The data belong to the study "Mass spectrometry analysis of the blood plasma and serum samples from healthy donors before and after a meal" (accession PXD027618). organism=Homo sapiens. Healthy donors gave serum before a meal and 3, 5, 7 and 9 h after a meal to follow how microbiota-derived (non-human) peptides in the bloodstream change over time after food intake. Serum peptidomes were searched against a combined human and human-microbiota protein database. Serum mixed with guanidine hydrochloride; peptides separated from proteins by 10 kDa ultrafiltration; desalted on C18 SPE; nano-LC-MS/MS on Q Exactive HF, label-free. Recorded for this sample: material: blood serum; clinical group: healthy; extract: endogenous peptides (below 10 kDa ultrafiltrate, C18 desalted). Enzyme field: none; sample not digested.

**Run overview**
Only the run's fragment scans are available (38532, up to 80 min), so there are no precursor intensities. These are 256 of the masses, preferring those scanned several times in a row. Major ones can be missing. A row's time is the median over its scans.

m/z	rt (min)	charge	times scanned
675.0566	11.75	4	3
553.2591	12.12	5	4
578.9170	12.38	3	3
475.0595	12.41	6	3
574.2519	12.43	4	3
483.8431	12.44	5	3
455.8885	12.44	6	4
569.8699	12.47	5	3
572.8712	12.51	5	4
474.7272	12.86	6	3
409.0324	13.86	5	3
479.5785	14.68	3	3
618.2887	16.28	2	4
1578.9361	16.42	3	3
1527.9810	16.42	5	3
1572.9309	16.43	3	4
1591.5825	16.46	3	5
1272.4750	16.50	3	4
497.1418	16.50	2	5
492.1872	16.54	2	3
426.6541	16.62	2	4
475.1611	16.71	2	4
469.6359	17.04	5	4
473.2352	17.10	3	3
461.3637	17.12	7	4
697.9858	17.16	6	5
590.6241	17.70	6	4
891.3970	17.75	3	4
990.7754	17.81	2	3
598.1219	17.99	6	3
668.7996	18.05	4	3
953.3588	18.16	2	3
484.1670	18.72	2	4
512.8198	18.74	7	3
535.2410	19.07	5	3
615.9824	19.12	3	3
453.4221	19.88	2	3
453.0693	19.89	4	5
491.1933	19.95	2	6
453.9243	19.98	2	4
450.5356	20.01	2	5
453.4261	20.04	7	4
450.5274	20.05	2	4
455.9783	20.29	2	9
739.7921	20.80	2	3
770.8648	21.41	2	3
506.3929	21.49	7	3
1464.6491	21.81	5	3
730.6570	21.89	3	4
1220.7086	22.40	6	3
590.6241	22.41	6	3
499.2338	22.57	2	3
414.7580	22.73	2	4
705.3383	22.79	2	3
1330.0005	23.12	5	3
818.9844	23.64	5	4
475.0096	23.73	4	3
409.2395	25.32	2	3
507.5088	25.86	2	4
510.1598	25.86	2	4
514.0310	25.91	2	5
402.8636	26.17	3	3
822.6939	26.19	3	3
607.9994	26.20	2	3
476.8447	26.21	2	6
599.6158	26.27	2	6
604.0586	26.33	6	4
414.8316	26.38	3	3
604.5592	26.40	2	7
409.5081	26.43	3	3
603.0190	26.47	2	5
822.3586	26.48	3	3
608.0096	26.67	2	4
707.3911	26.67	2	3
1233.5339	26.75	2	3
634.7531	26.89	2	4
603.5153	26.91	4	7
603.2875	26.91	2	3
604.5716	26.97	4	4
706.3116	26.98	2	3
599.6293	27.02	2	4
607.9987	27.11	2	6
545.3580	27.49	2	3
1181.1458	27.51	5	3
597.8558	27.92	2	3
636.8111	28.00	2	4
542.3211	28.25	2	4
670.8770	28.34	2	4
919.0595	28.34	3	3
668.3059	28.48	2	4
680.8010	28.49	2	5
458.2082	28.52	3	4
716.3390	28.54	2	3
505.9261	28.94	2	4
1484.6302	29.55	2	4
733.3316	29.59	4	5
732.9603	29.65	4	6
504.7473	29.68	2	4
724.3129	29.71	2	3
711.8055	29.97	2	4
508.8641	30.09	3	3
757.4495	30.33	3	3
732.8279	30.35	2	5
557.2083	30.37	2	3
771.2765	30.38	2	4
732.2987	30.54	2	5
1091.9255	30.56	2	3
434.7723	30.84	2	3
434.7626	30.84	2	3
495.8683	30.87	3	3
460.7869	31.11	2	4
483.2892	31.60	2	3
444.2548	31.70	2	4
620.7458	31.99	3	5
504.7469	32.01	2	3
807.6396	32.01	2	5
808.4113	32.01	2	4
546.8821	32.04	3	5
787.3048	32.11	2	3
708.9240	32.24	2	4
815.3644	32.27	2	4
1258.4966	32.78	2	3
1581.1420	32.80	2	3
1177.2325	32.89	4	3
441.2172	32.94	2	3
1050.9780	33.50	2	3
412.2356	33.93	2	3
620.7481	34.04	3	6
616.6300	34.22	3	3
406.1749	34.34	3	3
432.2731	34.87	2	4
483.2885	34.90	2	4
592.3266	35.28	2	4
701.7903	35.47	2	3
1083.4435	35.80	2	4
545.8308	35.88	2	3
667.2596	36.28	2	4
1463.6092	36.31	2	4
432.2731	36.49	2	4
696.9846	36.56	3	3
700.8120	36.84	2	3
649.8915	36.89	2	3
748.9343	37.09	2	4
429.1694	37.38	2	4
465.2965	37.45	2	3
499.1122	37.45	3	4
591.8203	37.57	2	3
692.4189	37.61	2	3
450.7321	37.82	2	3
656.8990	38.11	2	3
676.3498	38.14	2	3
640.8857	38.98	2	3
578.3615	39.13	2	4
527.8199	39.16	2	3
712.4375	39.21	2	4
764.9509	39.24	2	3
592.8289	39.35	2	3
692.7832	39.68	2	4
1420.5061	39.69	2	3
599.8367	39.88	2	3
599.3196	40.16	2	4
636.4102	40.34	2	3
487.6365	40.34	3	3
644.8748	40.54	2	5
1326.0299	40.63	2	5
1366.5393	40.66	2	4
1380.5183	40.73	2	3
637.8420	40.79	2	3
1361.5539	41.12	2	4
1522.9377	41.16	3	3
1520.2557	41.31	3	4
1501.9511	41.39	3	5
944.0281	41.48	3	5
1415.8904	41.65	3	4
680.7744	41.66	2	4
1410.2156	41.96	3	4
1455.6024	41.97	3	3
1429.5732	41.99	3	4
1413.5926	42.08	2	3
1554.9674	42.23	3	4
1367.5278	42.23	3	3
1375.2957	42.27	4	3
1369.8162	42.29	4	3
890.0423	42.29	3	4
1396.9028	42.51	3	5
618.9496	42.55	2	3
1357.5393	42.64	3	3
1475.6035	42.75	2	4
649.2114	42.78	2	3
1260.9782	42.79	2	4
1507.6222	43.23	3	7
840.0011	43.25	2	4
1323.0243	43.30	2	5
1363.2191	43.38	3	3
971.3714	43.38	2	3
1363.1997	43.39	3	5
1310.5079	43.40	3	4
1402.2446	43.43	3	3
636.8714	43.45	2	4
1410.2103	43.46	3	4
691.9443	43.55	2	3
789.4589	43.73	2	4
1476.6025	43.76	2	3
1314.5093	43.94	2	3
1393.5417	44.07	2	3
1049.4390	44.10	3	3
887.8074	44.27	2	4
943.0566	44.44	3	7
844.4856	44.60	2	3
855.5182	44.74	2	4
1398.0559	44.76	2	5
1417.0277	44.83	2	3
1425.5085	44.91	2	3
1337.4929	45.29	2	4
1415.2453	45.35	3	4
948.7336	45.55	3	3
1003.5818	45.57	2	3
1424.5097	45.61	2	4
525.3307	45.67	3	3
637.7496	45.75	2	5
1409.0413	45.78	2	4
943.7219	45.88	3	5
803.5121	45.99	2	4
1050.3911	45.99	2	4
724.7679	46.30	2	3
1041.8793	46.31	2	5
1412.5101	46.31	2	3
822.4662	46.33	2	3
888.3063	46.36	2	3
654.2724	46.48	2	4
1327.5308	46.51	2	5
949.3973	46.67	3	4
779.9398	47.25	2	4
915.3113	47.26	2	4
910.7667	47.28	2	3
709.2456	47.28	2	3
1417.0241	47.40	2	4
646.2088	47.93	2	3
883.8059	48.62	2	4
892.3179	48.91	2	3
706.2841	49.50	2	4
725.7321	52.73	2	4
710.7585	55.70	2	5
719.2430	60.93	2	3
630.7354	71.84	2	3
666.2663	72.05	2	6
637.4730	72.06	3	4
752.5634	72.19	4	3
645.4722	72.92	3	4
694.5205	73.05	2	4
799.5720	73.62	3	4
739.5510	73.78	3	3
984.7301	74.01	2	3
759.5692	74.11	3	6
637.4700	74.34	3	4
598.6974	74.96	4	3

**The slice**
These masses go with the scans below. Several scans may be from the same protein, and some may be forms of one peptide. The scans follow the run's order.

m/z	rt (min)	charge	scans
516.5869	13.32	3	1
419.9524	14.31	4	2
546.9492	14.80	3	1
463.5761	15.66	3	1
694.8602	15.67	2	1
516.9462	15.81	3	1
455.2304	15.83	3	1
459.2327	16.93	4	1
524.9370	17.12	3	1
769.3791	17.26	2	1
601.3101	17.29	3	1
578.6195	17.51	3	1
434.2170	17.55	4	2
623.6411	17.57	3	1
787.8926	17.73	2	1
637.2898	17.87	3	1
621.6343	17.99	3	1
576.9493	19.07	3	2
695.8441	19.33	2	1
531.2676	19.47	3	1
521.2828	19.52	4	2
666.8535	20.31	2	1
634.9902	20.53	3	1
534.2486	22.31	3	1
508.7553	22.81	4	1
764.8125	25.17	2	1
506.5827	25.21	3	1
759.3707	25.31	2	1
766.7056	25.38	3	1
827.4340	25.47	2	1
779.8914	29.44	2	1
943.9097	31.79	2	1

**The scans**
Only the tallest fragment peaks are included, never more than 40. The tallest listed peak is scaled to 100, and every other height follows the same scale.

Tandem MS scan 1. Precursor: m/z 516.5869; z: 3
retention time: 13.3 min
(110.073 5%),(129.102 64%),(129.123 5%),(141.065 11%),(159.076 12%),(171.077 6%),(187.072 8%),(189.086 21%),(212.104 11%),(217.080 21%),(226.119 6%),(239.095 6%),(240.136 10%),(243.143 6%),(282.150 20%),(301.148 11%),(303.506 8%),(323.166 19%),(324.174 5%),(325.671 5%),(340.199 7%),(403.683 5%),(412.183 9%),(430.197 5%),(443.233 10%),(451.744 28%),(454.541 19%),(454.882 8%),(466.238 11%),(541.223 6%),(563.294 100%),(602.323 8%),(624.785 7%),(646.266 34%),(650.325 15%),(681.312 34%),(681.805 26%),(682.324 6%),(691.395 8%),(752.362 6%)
Proposed sequence: SEEKGDPNKPSGFR (90%)
Interpreted peaks:
| m/z | ion |
|---|---|
| 466.24 | y4+ |
| 563.29 | y5+ |
| 282.15 | y5++ |
| 691.40 | y6+ |
| 451.74 | y8++ |
| 217.08 | b2+ |
| 646.27 | b6+ |
| 443.23 | y8-NH3++ |
| 189.09 | a2+ |
| 212.10 | internal PN |
| 243.14 | internal NK |
| 301.15 | internal KGD |
| 340.20 | internal PNK |

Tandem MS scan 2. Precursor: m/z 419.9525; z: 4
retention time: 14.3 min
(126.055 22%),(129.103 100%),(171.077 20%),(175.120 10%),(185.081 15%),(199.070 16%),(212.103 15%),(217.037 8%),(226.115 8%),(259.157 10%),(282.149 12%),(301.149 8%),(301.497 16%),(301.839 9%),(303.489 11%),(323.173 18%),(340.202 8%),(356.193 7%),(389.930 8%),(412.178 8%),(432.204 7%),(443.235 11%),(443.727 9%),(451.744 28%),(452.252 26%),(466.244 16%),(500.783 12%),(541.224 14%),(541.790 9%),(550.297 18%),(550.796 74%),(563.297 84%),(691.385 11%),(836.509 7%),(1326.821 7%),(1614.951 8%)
Compared with scan 1, the neutral mass is about 129.04 Da heavier. Recurring here: scan 1's y4+, y5+, y5++, y6+ and y8++.
Proposed sequence: ESEEKGDPNKPSGFR (90%)
Interpreted peaks:
| m/z | ion |
|---|---|
| 175.12 | y1+ |
| 466.24 | y4+ |
| 563.30 | y5+ |
| 282.15 | y5++ |
| 691.39 | y6+ |
| 451.74 | y8++ |
| 301.50 | y8+++ |
| 443.24 | y8-NH3++ |
| 199.07 | b2-H2O+ |
| 301.15 | internal KGD |

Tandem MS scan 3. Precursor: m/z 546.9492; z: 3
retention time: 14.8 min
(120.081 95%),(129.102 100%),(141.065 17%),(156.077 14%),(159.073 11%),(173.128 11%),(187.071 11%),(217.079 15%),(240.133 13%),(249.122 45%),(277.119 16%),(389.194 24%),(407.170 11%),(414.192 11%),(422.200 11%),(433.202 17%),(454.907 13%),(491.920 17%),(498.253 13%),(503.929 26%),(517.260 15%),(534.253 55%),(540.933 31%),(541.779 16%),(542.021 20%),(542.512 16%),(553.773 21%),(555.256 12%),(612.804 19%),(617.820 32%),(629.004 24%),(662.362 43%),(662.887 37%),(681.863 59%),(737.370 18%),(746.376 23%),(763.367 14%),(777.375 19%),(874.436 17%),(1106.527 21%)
Proposed sequence: FEKKSLEDKTERE (99%)
Interpreted peaks:
| m/z | ion |
|---|---|
| 433.20 | y3+ |
| 534.25 | y4+ |
| 777.38 | y6+ |
| 389.19 | y6++ |
| 1106.53 | y9+ |
| 553.77 | y9++ |
| 617.82 | y10++ |
| 681.86 | y11++ |
| 746.38 | y12++ |
| 277.12 | b2+ |
| 737.37 | y12-H2O++ |
| 249.12 | a2+ |
| 120.08 | immonium F |

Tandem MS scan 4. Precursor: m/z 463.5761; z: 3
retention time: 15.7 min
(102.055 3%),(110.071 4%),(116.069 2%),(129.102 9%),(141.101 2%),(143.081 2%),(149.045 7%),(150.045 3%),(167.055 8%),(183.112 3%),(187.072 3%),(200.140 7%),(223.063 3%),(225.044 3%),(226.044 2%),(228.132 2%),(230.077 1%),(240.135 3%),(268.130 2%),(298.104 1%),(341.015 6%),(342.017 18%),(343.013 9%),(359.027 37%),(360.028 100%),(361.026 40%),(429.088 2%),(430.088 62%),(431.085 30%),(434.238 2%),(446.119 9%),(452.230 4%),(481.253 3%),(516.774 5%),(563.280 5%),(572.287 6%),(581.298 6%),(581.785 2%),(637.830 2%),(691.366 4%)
Proposed sequence: NLEAGNVKETRAS (90%)
Interpreted peaks:
| m/z | ion |
|---|---|
| 434.24 | y4+ |
| 563.28 | y5+ |
| 691.37 | y6+ |
| 481.25 | y9++ |
| 516.77 | y10++ |
| 581.30 | y11++ |
| 637.83 | y12++ |
| 228.13 | b2+ |
| 572.29 | y11-H2O++ |
| 200.14 | a2+ |
| 102.06 | immonium E |

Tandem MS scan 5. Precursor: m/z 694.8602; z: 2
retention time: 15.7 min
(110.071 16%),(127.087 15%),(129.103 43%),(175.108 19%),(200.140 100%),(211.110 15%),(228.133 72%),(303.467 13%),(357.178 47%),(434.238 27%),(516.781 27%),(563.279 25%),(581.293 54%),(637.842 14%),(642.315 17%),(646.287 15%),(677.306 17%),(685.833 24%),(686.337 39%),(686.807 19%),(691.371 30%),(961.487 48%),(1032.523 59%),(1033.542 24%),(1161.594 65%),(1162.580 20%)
Same neutral mass as scan 4, at another charge and at about the same time. Shared peaks include that scan's b2+, y4+, y5+, y6+, y10++, y11++ and y12++.
Proposed sequence: NLEAGNVKETRAS (99%)
Interpreted peaks:
| m/z | ion |
|---|---|
| 434.24 | y4+ |
| 563.28 | y5+ |
| 691.37 | y6+ |
| 961.49 | y9+ |
| 1032.52 | y10+ |
| 516.78 | y10++ |
| 1161.59 | y11+ |
| 581.29 | y11++ |
| 637.84 | y12++ |
| 228.13 | b2+ |
| 357.18 | b3+ |
| 211.11 | b2-NH3+ |
| 200.14 | a2+ |
| 686.34 | prec-NH3++ |

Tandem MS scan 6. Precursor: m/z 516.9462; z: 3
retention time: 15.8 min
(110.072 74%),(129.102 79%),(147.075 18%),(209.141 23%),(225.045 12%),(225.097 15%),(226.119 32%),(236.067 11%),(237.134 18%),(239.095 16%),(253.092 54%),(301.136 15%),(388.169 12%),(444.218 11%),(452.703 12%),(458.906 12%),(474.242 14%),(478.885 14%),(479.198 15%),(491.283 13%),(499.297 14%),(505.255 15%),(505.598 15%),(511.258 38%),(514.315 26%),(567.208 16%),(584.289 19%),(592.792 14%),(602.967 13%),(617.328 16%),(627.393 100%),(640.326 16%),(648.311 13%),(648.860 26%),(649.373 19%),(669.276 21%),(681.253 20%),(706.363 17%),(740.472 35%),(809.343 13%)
Proposed sequence: DHENANKILNRPK (99%)
Interpreted peaks:
| m/z | ion |
|---|---|
| 514.32 | y4+ |
| 627.39 | y5+ |
| 740.47 | y6+ |
| 648.86 | y11++ |
| 253.09 | b2+ |
| 567.21 | b5+ |
| 681.25 | b6+ |
| 809.34 | b7+ |
| 129.10 | y1-H2O+ |
| 225.10 | a2+ |
| 511.26 | prec-NH3+++ |
| 110.07 | immonium H |

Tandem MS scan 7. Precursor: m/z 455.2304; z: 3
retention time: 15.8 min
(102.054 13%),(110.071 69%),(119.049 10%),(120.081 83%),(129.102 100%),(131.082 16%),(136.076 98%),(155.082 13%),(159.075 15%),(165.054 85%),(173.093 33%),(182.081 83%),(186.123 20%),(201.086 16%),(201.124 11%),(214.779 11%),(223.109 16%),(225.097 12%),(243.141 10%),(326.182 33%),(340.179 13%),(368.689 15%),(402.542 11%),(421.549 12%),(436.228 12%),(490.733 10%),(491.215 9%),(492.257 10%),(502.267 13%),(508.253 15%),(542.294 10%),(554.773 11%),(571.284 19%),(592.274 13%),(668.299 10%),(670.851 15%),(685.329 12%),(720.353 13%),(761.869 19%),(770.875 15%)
Proposed sequence: TGPKASHGYGGKFG (99%)
Interpreted peaks:
| m/z | ion |
|---|---|
| 223.11 | y2+ |
| 685.33 | y7+ |
| 490.73 | y10++ |
| 554.77 | y11++ |
| 402.54 | y12+++ |
| 421.55 | y13+++ |
| 159.08 | b2+ |
| 542.29 | b6+ |
| 340.18 | b7++ |
| 368.69 | b8++ |
| 571.28 | b12++ |
| 668.30 | y7-NH3+ |
| 131.08 | a2+ |
| 110.07 | immonium H |
| 120.08 | immonium F |
| 136.08 | immonium Y |

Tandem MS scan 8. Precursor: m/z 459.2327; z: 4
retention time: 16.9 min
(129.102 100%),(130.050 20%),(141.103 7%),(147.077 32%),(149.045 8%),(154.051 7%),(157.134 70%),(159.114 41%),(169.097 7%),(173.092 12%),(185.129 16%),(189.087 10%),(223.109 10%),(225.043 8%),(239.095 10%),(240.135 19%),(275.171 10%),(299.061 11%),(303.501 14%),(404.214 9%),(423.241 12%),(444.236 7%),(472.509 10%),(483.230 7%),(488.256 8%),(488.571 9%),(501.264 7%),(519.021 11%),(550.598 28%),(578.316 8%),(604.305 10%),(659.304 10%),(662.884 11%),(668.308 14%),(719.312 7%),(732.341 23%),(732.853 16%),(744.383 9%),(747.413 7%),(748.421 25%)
Proposed sequence: ALSVKEETKEDAEEKQ (99%)
Interpreted peaks:
| m/z | ion |
|---|---|
| 147.08 | y1+ |
| 275.17 | y2+ |
| 404.21 | y3+ |
| 604.31 | y5+ |
| 719.31 | y6+ |
| 668.31 | y11++ |
| 732.34 | y12++ |
| 488.57 | y12+++ |
| 550.60 | y14+++ |
| 185.13 | b2+ |
| 130.05 | y1-NH3+ |
| 659.30 | y11-H2O++ |
| 157.13 | a2+ |

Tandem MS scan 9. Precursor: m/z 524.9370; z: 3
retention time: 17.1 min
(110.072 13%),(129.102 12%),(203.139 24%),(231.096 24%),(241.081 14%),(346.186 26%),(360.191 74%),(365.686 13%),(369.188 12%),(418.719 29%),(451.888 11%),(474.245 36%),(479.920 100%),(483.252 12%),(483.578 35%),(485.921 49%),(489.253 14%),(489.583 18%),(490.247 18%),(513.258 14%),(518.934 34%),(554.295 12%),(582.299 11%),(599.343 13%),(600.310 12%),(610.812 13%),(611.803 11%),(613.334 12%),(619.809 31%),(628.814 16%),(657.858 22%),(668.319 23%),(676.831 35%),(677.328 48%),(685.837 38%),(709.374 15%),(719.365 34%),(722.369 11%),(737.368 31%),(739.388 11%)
Proposed sequence: EEGKRHPYKMNLA (99%)
Interpreted peaks:
| m/z | ion |
|---|---|
| 203.14 | y2+ |
| 739.39 | y6+ |
| 418.72 | y7++ |
| 657.86 | y11++ |
| 600.31 | b5+ |
| 737.37 | b6+ |
| 369.19 | b6++ |
| 628.81 | b10++ |
| 685.84 | b11++ |
| 241.08 | b2-H2O+ |
| 582.30 | b5-H2O+ |
| 719.37 | b6-H2O+ |
| 490.25 | b8-H2O++ |
| 554.30 | b9-H2O++ |
| 619.81 | b10-H2O++ |
| 676.83 | b11-H2O++ |
| 677.33 | b11-NH3++ |
| 231.10 | a2+ |
| 709.37 | a6+ |
| 518.93 | prec-H2O+++ |
| 110.07 | immonium H |

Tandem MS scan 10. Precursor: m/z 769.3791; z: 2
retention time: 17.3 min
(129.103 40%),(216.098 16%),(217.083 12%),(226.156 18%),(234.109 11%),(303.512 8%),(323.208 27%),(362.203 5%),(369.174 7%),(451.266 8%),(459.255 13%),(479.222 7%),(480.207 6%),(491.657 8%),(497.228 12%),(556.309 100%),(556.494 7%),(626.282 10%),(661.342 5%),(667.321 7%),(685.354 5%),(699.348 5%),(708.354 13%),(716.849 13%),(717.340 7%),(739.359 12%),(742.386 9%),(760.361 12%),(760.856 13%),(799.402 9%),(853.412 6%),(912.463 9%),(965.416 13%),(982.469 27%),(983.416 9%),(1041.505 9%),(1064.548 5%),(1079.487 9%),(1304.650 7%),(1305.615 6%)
Proposed sequence: [Gln->pyro-Glu]-QEKQELNEPPKQS (99%)
Interpreted peaks:
| m/z | ion |
|---|---|
| 234.11 | y2+ |
| 362.20 | y3+ |
| 459.26 | y4+ |
| 556.31 | y5+ |
| 685.35 | y6+ |
| 799.40 | y7+ |
| 912.46 | y8+ |
| 1041.51 | y9+ |
| 369.17 | b3+ |
| 497.23 | b4+ |
| 626.28 | b5+ |
| 739.36 | b6+ |
| 853.41 | b7+ |
| 1079.49 | b9+ |
| 1304.65 | b11+ |
| 716.85 | b12++ |
| 216.10 | y2-H2O+ |
| 217.08 | y2-NH3+ |
| 479.22 | b4-H2O+ |
| 480.21 | b4-NH3+ |
| 965.42 | b8-NH3+ |
| 708.35 | b12-NH3++ |
| 760.36 | prec-H2O++ |
| 760.86 | prec-NH3++ |
| 226.16 | internal PK |
| 323.21 | internal PPK |
| 451.27 | internal PPKQ |

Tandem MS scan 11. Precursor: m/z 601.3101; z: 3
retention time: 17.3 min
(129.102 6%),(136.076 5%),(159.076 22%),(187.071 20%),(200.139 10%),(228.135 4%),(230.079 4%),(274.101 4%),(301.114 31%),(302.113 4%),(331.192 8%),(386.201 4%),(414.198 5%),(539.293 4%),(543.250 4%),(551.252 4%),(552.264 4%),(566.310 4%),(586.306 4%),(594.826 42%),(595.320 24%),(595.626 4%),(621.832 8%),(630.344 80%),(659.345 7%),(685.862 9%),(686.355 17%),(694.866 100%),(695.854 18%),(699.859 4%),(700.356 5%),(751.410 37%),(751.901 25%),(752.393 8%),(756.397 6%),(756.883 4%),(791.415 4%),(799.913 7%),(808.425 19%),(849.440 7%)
Proposed sequence: DANLEAGNVKETRASRA (99%)
Interpreted peaks:
| m/z | ion |
|---|---|
| 331.19 | y6++ |
| 566.31 | y10++ |
| 594.83 | y11++ |
| 630.34 | y12++ |
| 694.87 | y13++ |
| 751.41 | y14++ |
| 808.43 | y15++ |
| 187.07 | b2+ |
| 301.11 | b3+ |
| 414.20 | b4+ |
| 543.25 | b5+ |
| 699.86 | b13++ |
| 586.31 | y11-NH3++ |
| 621.83 | y12-NH3++ |
| 685.86 | y13-H2O++ |
| 686.36 | y13-NH3++ |
| 799.91 | y15-NH3++ |
| 159.08 | a2+ |
| 386.20 | a4+ |
| 595.63 | prec-NH3+++ |
| 200.14 | internal NL-CO |
| 228.14 | internal NL |
| 700.36 | b13++ isotope |

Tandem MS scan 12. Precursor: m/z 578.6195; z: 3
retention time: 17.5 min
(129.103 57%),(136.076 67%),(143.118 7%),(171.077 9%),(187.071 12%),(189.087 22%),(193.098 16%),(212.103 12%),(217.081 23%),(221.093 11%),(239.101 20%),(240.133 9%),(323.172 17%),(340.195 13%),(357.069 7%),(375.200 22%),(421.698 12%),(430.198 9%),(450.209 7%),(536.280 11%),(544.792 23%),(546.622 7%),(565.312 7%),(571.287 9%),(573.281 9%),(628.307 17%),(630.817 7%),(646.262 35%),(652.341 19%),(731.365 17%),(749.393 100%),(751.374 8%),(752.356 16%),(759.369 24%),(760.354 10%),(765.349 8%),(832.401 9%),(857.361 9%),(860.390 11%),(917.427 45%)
Compared with scan 1, this peptide measures about 186.10 Da heavier. The peaks in common include scan 1's b2+ and b6+. Shifted by that mass, divided by the ion's charge: scan 1's y4+ to 652.34 (y6+ here), y5+ to 749.39 (y7+ here), y5++ to 375.20 (y7++ here), y8++ to 544.79 (y10++ here).
Proposed sequence: SEEKGDPNKPSGFRSV (90%)
Interpreted peaks:
| m/z | ion |
|---|---|
| 565.31 | y5+ |
| 652.34 | y6+ |
| 749.39 | y7+ |
| 375.20 | y7++ |
| 544.79 | y10++ |
| 630.82 | y12++ |
| 217.08 | b2+ |
| 646.26 | b6+ |
| 857.36 | b8+ |
| 536.28 | y10-NH3++ |
| 189.09 | a2+ |
| 340.20 | internal PNK |

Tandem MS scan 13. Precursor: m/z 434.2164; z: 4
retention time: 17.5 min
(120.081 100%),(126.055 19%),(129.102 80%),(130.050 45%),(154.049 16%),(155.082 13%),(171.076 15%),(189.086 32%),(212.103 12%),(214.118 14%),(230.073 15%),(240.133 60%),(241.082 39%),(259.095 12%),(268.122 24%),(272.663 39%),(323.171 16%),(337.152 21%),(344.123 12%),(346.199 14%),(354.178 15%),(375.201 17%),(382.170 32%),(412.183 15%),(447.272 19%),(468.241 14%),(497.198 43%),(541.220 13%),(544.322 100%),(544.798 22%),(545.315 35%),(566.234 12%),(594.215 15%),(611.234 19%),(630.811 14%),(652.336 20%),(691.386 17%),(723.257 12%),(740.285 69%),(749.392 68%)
Same neutral mass as scan 12, at another charge and at about the same time. Recurring here: scan 12's y6+, y7+, y7++, y10++ and y12++.
Proposed sequence: SEEKGDPNKPSGFRSV (90%)
Interpreted peaks:
| m/z | ion |
|---|---|
| 652.34 | y6+ |
| 749.39 | y7+ |
| 375.20 | y7++ |
| 544.80 | y10++ |
| 630.81 | y12++ |
| 189.09 | a2+ |
| 120.08 | immonium F |

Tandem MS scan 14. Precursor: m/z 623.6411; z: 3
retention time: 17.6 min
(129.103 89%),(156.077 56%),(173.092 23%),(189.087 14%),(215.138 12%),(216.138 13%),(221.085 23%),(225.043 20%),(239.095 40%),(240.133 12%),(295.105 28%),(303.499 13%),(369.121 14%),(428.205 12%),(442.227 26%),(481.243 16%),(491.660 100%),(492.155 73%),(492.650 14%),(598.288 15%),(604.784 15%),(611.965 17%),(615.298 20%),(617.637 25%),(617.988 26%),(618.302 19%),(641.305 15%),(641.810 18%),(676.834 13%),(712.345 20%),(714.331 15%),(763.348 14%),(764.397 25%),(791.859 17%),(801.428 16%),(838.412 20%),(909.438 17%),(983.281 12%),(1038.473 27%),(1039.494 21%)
Proposed sequence: ESKTAASGVEANSRPLDH (90%)
Interpreted peaks:
| m/z | ion |
|---|---|
| 156.08 | y1+ |
| 481.24 | y4+ |
| 838.41 | y7+ |
| 909.44 | y8+ |
| 641.31 | y12++ |
| 676.83 | y13++ |
| 712.35 | y14++ |
| 173.09 | b3++ |
| 714.33 | b8-H2O+ |
| 189.09 | a2+ |
| 617.64 | prec-H2O+++ |
| 641.81 | y12++ isotope |

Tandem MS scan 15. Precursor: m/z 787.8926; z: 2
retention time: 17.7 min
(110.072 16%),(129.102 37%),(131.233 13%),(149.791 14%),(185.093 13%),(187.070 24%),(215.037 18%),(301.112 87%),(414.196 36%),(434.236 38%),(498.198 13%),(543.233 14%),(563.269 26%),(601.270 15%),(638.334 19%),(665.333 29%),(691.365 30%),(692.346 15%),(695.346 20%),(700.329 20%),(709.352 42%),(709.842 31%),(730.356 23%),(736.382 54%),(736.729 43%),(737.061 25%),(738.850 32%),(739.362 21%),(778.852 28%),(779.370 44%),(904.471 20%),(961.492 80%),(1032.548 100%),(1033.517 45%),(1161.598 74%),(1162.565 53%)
Against scan 4, the neutral mass is about 186.06 Da heavier. The peaks in common include scan 4's y4+, y5+ and y6+. Shifted by that mass: scan 4's b2+ to 414.20 (b4+ here).
Proposed sequence: DANLEAGNVKETRAS (99%)
Interpreted peaks:
| m/z | ion |
|---|---|
| 434.24 | y4+ |
| 563.27 | y5+ |
| 691.37 | y6+ |
| 904.47 | y8+ |
| 961.49 | y9+ |
| 1032.55 | y10+ |
| 1161.60 | y11+ |
| 187.07 | b2+ |
| 301.11 | b3+ |
| 414.20 | b4+ |
| 543.23 | b5+ |
| 779.37 | prec-NH3++ |

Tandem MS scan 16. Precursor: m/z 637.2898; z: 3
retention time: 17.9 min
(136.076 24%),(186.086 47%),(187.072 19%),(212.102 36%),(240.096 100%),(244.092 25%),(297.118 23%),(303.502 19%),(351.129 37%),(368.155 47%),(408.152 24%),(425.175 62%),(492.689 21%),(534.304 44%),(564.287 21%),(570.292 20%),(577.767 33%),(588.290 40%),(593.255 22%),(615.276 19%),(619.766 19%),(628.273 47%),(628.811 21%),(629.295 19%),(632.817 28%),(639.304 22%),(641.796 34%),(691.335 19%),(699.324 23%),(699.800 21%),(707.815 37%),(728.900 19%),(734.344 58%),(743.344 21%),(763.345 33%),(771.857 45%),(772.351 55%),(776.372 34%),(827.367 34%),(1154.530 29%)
Proposed sequence: [Gln->pyro-Glu]-QQQGAGSEHIDHHIQGQG (90%)
Interpreted peaks:
| m/z | ion |
|---|---|
| 639.30 | y6+ |
| 776.37 | y7+ |
| 707.82 | y13++ |
| 743.34 | y14++ |
| 771.86 | y15++ |
| 240.10 | b2+ |
| 368.16 | b3+ |
| 425.18 | b4+ |
| 186.09 | y2-H2O+ |
| 187.07 | y2-NH3+ |
| 244.09 | y3-NH3+ |
| 734.34 | y14-H2O++ |
| 763.35 | y15-NH3++ |
| 827.37 | y16-NH3++ |
| 351.13 | b3-NH3+ |
| 408.15 | b4-NH3+ |
| 212.10 | a2+ |

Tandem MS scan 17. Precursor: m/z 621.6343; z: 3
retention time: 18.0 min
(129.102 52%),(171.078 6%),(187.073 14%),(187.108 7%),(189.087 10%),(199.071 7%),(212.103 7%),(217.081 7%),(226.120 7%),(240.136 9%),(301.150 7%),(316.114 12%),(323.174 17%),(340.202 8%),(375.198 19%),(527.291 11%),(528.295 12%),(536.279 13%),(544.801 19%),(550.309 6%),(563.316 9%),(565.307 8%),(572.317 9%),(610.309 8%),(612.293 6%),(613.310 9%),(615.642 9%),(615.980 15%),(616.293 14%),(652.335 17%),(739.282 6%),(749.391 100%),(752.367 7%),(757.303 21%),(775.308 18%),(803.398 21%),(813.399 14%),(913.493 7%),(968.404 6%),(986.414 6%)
Compared with scan 12, the neutral mass is about 129.04 Da heavier. Recurring here: that scan's y5+, y6+, y7+ and y7++. Shifted by that mass: that scan's b6+ to 775.31 (b7+ here), b8+ to 986.41 (b9+ here).
Proposed sequence: ESEEKGDPNKPSGFRSV (90%)
Interpreted peaks:
| m/z | ion |
|---|---|
| 565.31 | y5+ |
| 652.34 | y6+ |
| 749.39 | y7+ |
| 375.20 | y7++ |
| 217.08 | b2+ |
| 775.31 | b7+ |
| 986.41 | b9+ |
| 187.11 | y2-H2O+ |
| 536.28 | y10-NH3++ |
| 199.07 | b2-H2O+ |
| 757.30 | b7-H2O+ |
| 189.09 | a2+ |
| 212.10 | internal PN |
| 301.15 | internal KGD |

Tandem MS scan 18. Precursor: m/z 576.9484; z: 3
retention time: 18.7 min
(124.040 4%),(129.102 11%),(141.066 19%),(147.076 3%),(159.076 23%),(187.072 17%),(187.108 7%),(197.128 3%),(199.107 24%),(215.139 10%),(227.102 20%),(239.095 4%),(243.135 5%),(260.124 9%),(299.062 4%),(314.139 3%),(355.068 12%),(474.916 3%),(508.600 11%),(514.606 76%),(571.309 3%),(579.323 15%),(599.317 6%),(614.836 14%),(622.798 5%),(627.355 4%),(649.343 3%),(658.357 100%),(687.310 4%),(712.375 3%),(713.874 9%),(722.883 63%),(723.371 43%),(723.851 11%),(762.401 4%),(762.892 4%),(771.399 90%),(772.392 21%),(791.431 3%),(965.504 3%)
Proposed sequence: EILESEEKGDPNKPSG (90%)
Interpreted peaks:
| m/z | ion |
|---|---|
| 260.12 | y3+ |
| 599.32 | y6+ |
| 622.80 | y12++ |
| 687.31 | y13++ |
| 243.14 | b2+ |
| 215.14 | a2+ |

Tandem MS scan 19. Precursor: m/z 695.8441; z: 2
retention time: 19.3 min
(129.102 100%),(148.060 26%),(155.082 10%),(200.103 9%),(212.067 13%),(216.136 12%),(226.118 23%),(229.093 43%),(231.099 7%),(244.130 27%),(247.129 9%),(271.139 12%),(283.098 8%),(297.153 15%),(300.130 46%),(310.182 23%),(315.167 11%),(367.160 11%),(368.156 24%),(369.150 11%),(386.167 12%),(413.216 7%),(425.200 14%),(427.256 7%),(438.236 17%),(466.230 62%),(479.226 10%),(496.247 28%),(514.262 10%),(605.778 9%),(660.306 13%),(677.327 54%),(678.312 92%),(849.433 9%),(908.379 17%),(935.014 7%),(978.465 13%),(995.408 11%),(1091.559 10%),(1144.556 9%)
Proposed sequence: NNALESKTAASGVE (90%)
Interpreted peaks:
| m/z | ion |
|---|---|
| 148.06 | y1+ |
| 247.13 | y2+ |
| 849.43 | y9+ |
| 978.47 | y10+ |
| 1091.56 | y11+ |
| 229.09 | b2+ |
| 300.13 | b3+ |
| 413.22 | b4+ |
| 1144.56 | b12+ |
| 212.07 | b2-NH3+ |
| 226.12 | internal TAA-H2O |
| 244.13 | internal TAA |
| 315.17 | internal ASGV |

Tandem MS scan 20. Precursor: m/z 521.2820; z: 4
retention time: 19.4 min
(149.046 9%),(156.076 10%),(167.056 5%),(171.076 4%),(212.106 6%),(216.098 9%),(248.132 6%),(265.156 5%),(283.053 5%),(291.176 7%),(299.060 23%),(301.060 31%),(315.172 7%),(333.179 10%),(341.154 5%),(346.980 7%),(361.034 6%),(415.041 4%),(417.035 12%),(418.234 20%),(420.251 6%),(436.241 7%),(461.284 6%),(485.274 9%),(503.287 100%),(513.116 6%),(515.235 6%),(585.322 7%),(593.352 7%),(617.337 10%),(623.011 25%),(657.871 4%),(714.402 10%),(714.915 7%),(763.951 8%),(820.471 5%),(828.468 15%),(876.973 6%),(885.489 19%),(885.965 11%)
Proposed sequence: TNPNEVLEKRNKIREQN (90%)
Interpreted peaks:
| m/z | ion |
|---|---|
| 593.35 | y9++ |
| 657.87 | y10++ |
| 714.40 | y11++ |
| 763.95 | y12++ |
| 828.47 | y13++ |
| 885.49 | y14++ |
| 623.01 | y15+++ |
| 216.10 | b2+ |
| 876.97 | y14-NH3++ |

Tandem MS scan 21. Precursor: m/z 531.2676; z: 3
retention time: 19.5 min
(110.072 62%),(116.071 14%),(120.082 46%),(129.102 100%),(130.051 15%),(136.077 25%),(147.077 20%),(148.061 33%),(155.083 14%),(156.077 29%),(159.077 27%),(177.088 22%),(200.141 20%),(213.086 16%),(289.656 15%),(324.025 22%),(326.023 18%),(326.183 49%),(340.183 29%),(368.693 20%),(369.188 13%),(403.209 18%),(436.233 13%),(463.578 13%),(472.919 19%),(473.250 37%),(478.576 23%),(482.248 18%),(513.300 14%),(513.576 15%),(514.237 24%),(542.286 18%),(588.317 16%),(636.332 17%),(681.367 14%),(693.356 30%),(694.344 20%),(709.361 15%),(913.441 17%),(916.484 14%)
Relative to scan 7, this peptide measures about 228.11 Da heavier. Recurring here: scan 7's b2+, b6+, b7++ and b8++. Moved by the same mass, divided by the ion's charge: that scan's y7+ to 913.44 (y9+ here), y12+++ to 478.58 (y14+++ here).
Proposed sequence: TGPKASHGYGGKFGVE (90%)
Interpreted peaks:
| m/z | ion |
|---|---|
| 148.06 | y1+ |
| 636.33 | y6+ |
| 693.36 | y7+ |
| 913.44 | y9+ |
| 478.58 | y14+++ |
| 159.08 | b2+ |
| 542.29 | b6+ |
| 340.18 | b7++ |
| 368.69 | b8++ |
| 130.05 | y1-H2O+ |
| 110.07 | immonium H |
| 120.08 | immonium F |
| 136.08 | immonium Y |

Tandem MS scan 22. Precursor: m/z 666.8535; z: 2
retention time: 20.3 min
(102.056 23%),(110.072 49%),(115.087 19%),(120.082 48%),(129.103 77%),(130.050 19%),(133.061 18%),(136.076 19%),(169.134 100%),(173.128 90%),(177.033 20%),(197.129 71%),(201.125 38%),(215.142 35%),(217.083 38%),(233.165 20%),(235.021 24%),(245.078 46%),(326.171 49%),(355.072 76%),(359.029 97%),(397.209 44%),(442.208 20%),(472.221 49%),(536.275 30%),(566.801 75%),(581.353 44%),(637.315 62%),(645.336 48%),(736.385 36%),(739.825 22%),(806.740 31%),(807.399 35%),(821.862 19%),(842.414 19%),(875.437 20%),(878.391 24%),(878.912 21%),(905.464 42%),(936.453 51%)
Proposed sequence: TVPVEAVTSKTSN (99%)
Interpreted peaks:
| m/z | ion |
|---|---|
| 133.06 | y1+ |
| 536.28 | y5+ |
| 637.32 | y6+ |
| 736.39 | y7+ |
| 936.45 | y9+ |
| 566.80 | y11++ |
| 201.13 | b2+ |
| 173.13 | a2+ |
| 326.17 | internal PVE |
| 397.21 | internal PVEA |
| 102.06 | immonium E |

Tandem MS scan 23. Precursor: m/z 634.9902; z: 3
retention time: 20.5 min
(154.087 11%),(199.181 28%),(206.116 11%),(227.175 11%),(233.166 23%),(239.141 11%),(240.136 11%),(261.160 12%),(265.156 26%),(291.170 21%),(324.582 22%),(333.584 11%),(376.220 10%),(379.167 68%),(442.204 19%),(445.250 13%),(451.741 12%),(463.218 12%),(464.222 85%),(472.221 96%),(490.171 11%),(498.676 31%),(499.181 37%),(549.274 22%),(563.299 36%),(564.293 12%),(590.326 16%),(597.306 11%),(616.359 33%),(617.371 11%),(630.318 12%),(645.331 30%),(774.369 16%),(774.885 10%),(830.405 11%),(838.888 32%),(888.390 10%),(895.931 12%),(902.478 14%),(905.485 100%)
Proposed sequence: ILESEEKGDPNKPSGFR (90%)
Interpreted peaks:
| m/z | ion |
|---|---|
| 902.48 | y8+ |
| 451.74 | y8++ |
| 774.37 | y14++ |
| 838.89 | y15++ |
| 227.18 | b2+ |
| 199.18 | a2+ |

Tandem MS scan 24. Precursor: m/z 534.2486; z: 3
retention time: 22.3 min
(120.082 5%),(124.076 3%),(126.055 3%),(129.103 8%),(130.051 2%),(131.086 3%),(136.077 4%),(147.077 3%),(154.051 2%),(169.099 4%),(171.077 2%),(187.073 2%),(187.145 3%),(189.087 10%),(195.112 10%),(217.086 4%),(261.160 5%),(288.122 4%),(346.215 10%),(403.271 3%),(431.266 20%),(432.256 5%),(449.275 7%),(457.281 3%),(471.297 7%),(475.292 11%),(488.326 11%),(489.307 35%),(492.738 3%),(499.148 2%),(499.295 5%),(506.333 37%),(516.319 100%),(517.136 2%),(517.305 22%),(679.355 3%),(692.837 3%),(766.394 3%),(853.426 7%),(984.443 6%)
Proposed sequence: SEGETIMSSSMGKRT (90%)
Interpreted peaks:
| m/z | ion |
|---|---|
| 679.36 | y6+ |
| 766.39 | y7+ |
| 853.43 | y8+ |
| 492.74 | y9++ |
| 692.84 | y13++ |
| 217.09 | b2+ |
| 189.09 | a2+ |

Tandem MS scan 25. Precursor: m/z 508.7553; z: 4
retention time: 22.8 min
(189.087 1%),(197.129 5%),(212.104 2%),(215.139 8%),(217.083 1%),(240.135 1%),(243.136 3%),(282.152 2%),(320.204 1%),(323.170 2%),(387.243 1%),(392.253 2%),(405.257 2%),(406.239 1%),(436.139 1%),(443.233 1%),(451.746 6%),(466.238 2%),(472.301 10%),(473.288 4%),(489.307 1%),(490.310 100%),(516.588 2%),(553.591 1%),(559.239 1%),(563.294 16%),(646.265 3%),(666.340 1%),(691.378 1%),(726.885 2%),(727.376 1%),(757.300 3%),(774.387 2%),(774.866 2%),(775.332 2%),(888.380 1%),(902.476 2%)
Compared with scan 23, this peptide measures about 129.04 Da heavier. Shared peaks include that scan's y8+, y8++ and y14++.
Proposed sequence: EILESEEKGDPNKPSGFR (90%)
Interpreted peaks:
| m/z | ion |
|---|---|
| 466.24 | y4+ |
| 563.29 | y5+ |
| 282.15 | y5++ |
| 691.38 | y6+ |
| 902.48 | y8+ |
| 451.75 | y8++ |
| 666.34 | y12++ |
| 774.39 | y14++ |
| 516.59 | y14+++ |
| 243.14 | b2+ |
| 443.23 | y8-NH3++ |
| 774.87 | b14-H2O++ |
| 215.14 | a2+ |

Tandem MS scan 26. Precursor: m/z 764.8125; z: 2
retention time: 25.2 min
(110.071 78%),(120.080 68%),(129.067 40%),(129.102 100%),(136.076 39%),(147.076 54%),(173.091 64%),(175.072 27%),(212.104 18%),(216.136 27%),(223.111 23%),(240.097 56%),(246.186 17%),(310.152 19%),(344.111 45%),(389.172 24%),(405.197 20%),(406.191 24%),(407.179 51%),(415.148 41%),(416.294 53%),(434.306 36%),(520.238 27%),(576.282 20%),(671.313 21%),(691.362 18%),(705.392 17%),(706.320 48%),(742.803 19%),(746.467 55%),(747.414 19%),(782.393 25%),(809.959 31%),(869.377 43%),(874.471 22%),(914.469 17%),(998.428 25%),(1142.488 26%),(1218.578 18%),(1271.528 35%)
Proposed sequence: EQEGSEYWDRET (99%)
Interpreted peaks:
| m/z | ion |
|---|---|
| 520.24 | y4+ |
| 706.32 | y5+ |
| 869.38 | y6+ |
| 998.43 | y7+ |
| 1142.49 | y9+ |
| 1271.53 | y10+ |
| 240.10 | b2-H2O+ |
| 136.08 | immonium Y |

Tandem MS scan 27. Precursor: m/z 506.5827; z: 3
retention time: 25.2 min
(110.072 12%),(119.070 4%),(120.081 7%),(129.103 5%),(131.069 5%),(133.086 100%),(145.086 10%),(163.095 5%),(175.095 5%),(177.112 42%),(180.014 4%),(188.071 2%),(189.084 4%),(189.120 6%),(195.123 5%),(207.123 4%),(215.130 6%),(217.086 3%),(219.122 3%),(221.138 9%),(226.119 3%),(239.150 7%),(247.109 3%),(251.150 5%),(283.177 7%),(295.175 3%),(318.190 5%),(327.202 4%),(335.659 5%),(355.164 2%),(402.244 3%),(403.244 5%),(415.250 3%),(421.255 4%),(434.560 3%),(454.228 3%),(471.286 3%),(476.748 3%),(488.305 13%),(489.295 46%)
Proposed sequence: SEPQEVLHIGSAHN (60%)
Interpreted peaks:
| m/z | ion |
|---|---|
| 434.56 | y12+++ |
| 217.09 | b2+ |
| 189.08 | a2+ |
| 110.07 | immonium H |

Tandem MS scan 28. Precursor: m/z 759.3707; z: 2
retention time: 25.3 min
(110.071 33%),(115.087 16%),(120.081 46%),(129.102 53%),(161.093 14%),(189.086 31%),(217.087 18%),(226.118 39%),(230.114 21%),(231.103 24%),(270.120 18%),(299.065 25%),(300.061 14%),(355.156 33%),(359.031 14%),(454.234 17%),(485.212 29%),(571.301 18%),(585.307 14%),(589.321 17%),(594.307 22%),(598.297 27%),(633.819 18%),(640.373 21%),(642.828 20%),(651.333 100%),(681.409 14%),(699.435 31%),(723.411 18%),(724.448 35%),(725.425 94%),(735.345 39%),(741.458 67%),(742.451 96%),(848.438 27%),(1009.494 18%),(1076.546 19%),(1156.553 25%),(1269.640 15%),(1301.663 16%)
Proposed sequence: SEPQEVLHIGSAHN (99%)
Interpreted peaks:
| m/z | ion |
|---|---|
| 270.12 | y2+ |
| 485.21 | y5+ |
| 598.30 | y6+ |
| 735.35 | y7+ |
| 848.44 | y8+ |
| 1076.55 | y10+ |
| 1301.66 | y12+ |
| 651.33 | y12++ |
| 642.83 | y12-NH3++ |
| 189.09 | a2+ |
| 110.07 | immonium H |

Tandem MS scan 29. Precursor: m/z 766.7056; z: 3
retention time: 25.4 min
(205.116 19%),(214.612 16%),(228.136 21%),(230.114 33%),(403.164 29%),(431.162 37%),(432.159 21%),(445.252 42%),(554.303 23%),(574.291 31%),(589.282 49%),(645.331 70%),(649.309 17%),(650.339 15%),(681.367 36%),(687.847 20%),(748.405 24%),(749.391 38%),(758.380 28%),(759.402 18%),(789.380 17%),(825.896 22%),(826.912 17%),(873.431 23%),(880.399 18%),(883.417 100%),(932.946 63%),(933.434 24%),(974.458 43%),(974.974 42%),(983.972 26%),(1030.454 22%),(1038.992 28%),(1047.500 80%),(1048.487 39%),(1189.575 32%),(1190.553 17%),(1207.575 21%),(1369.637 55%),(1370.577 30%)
Proposed sequence: VQKDRMDKNASTFEDVTQVS (90%)
Interpreted peaks:
| m/z | ion |
|---|---|
| 205.12 | y2+ |
| 228.14 | b2+ |
| 873.43 | b7+ |
| 687.85 | b12++ |
| 825.90 | b14++ |
| 883.42 | b15++ |
| 932.95 | b16++ |
| 1047.50 | b18++ |
| 974.46 | b17-H2O++ |
| 974.97 | b17-NH3++ |
| 1038.99 | b18-NH3++ |

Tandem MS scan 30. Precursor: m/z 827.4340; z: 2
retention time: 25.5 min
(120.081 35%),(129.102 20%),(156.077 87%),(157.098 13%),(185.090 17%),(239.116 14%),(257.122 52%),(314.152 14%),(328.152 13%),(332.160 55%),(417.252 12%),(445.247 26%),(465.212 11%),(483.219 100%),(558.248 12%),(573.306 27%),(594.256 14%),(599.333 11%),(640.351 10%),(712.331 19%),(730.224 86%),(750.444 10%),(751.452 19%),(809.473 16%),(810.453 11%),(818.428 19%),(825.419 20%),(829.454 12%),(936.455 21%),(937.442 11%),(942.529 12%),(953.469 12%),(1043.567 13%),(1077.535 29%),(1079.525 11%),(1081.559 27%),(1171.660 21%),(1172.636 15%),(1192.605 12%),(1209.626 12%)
Proposed sequence: SPFLQKQLTQPETH (99%)
Interpreted peaks:
| m/z | ion |
|---|---|
| 156.08 | y1+ |
| 257.12 | y2+ |
| 483.22 | y4+ |
| 712.33 | y6+ |
| 825.42 | y7+ |
| 953.47 | y8+ |
| 1081.56 | y9+ |
| 1209.63 | y10+ |
| 185.09 | b2+ |
| 332.16 | b3+ |
| 445.25 | b4+ |
| 573.31 | b5+ |
| 829.45 | b7+ |
| 942.53 | b8+ |
| 1171.66 | b10+ |
| 239.12 | y2-H2O+ |
| 465.21 | y4-H2O+ |
| 594.26 | y5-NH3+ |
| 936.46 | y8-NH3+ |
| 1192.61 | y10-NH3+ |
| 314.15 | b3-H2O+ |
| 157.10 | a2+ |
| 417.25 | a4+ |
| 818.43 | prec-H2O++ |
| 328.15 | internal PET |
| 120.08 | immonium F |

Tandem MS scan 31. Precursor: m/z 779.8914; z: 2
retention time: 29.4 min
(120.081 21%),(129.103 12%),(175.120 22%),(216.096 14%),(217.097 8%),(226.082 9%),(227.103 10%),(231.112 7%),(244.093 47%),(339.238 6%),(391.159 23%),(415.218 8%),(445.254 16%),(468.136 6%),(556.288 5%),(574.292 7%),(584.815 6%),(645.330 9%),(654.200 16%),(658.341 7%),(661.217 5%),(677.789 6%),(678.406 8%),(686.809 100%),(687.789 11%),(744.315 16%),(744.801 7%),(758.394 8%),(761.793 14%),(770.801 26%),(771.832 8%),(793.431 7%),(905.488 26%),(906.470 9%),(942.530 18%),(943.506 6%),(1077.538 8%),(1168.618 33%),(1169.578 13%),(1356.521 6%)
Proposed sequence: NEFPEPIKLDKND (90%)
Interpreted peaks:
| m/z | ion |
|---|---|
| 942.53 | y8+ |
| 1168.62 | y10+ |
| 584.82 | y10++ |
| 658.34 | y11++ |
| 244.09 | b2+ |
| 391.16 | b3+ |
| 226.08 | b2-H2O+ |
| 216.10 | a2+ |
| 339.24 | internal PIK |
| 120.08 | immonium F |

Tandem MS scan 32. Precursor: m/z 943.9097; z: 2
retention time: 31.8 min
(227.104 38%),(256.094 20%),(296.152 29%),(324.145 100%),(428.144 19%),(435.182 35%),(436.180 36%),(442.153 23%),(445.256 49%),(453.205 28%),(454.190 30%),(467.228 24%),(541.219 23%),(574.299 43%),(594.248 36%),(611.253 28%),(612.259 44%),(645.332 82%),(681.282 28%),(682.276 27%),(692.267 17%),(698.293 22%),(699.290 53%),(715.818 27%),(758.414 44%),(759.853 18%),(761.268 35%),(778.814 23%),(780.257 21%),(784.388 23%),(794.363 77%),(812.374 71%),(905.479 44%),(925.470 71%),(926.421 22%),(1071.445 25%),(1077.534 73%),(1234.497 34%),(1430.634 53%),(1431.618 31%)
Proposed sequence: TEPEPVYSMEAADYRE (90%)
Interpreted peaks:
| m/z | ion |
|---|---|
| 467.23 | y3+ |
| 1071.45 | y9+ |
| 1234.50 | y10+ |
| 1430.63 | y12+ |
| 715.82 | y12++ |

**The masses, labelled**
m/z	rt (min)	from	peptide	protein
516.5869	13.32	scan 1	SEEKGDPNKPSGFR	PDLIM1
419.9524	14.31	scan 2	ESEEKGDPNKPSGFR	PDLIM1
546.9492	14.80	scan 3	FEKKSLEDKTERE	F2
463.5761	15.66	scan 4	NLEAGNVKETRAS	FBN1
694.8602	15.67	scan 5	NLEAGNVKETRAS	FBN1
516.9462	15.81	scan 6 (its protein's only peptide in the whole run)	DHENANKILNRPK	F9 (rests on one peptide)
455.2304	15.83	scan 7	TGPKASHGYGGKFG	CTTN
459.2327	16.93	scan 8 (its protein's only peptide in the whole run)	ALSVKEETKEDAEEKQ	RANBP1 (rests on one peptide)
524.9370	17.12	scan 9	EEGKRHPYKMNLA	PDLIM1
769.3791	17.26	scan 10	[Gln->pyro-Glu]-QEKQELNEPPKQS	PDLIM1
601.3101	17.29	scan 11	DANLEAGNVKETRASRA	FBN1
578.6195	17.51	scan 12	SEEKGDPNKPSGFRSV	PDLIM1
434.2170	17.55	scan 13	SEEKGDPNKPSGFRSV	PDLIM1
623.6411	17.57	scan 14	ESKTAASGVEANSRPLDH	PDLIM1
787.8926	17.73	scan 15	DANLEAGNVKETRAS	FBN1
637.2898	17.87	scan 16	[Gln->pyro-Glu]-QQQGAGSEHIDHHIQGQG	DBNL
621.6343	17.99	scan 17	ESEEKGDPNKPSGFRSV	PDLIM1
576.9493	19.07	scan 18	EILESEEKGDPNKPSG	PDLIM1
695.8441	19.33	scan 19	NNALESKTAASGVE	PDLIM1
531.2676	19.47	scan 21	TGPKASHGYGGKFGVE	CTTN
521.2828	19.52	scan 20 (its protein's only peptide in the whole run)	TNPNEVLEKRNKIREQN	ADD3 (rests on one peptide)
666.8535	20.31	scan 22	TVPVEAVTSKTSN	CTTN
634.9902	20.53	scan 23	ILESEEKGDPNKPSGFR	PDLIM1
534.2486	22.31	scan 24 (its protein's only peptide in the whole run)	SEGETIMSSSMGKRT	ARCN1 (rests on one peptide)
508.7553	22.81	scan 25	EILESEEKGDPNKPSGFR	PDLIM1
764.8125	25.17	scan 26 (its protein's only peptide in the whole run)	EQEGSEYWDRET	HLA-E (rests on one peptide)
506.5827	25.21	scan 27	SEPQEVLHIGSAHN (uncertain)	PDLIM1, if the peptide is right
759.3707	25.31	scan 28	SEPQEVLHIGSAHN	PDLIM1
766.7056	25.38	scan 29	VQKDRMDKNASTFEDVTQVS	CTTN
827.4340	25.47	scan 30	SPFLQKQLTQPETH	DBNL
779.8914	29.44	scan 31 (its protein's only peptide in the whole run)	NEFPEPIKLDKND	RAB7A (rests on one peptide)
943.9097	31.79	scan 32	TEPEPVYSMEAADYRE	CTTN

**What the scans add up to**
- Scans 1, 2, 9, 10, 12, 13, 14, 17, 18, 19, 23, 25 and 28: 12 peptides of PDZ and LIM domain protein 1 (PDLIM1, O00151). These scans cover residues 95-121, 160-181, 201-213 and 221-240 of its 329 residues. Scan 27 may belong here too.
- Scans 4, 5, 11 and 15: 3 peptides of Fibrillin-1 (FBN1, P35555). These scans cover residues 26-42 of its 2871 residues.
- Scans 7, 21, 22, 29 and 32: 5 peptides of Src substrate cortactin (CTTN, Q14247). These scans cover residues 76-91, 312-331, 337-349 and 440-455 of its 550 residues.
- Scans 16 and 30: 2 peptides of Drebrin-like protein (DBNL, Q9UJU6). These scans cover residues 283-296 and 351-368 of its 430 residues.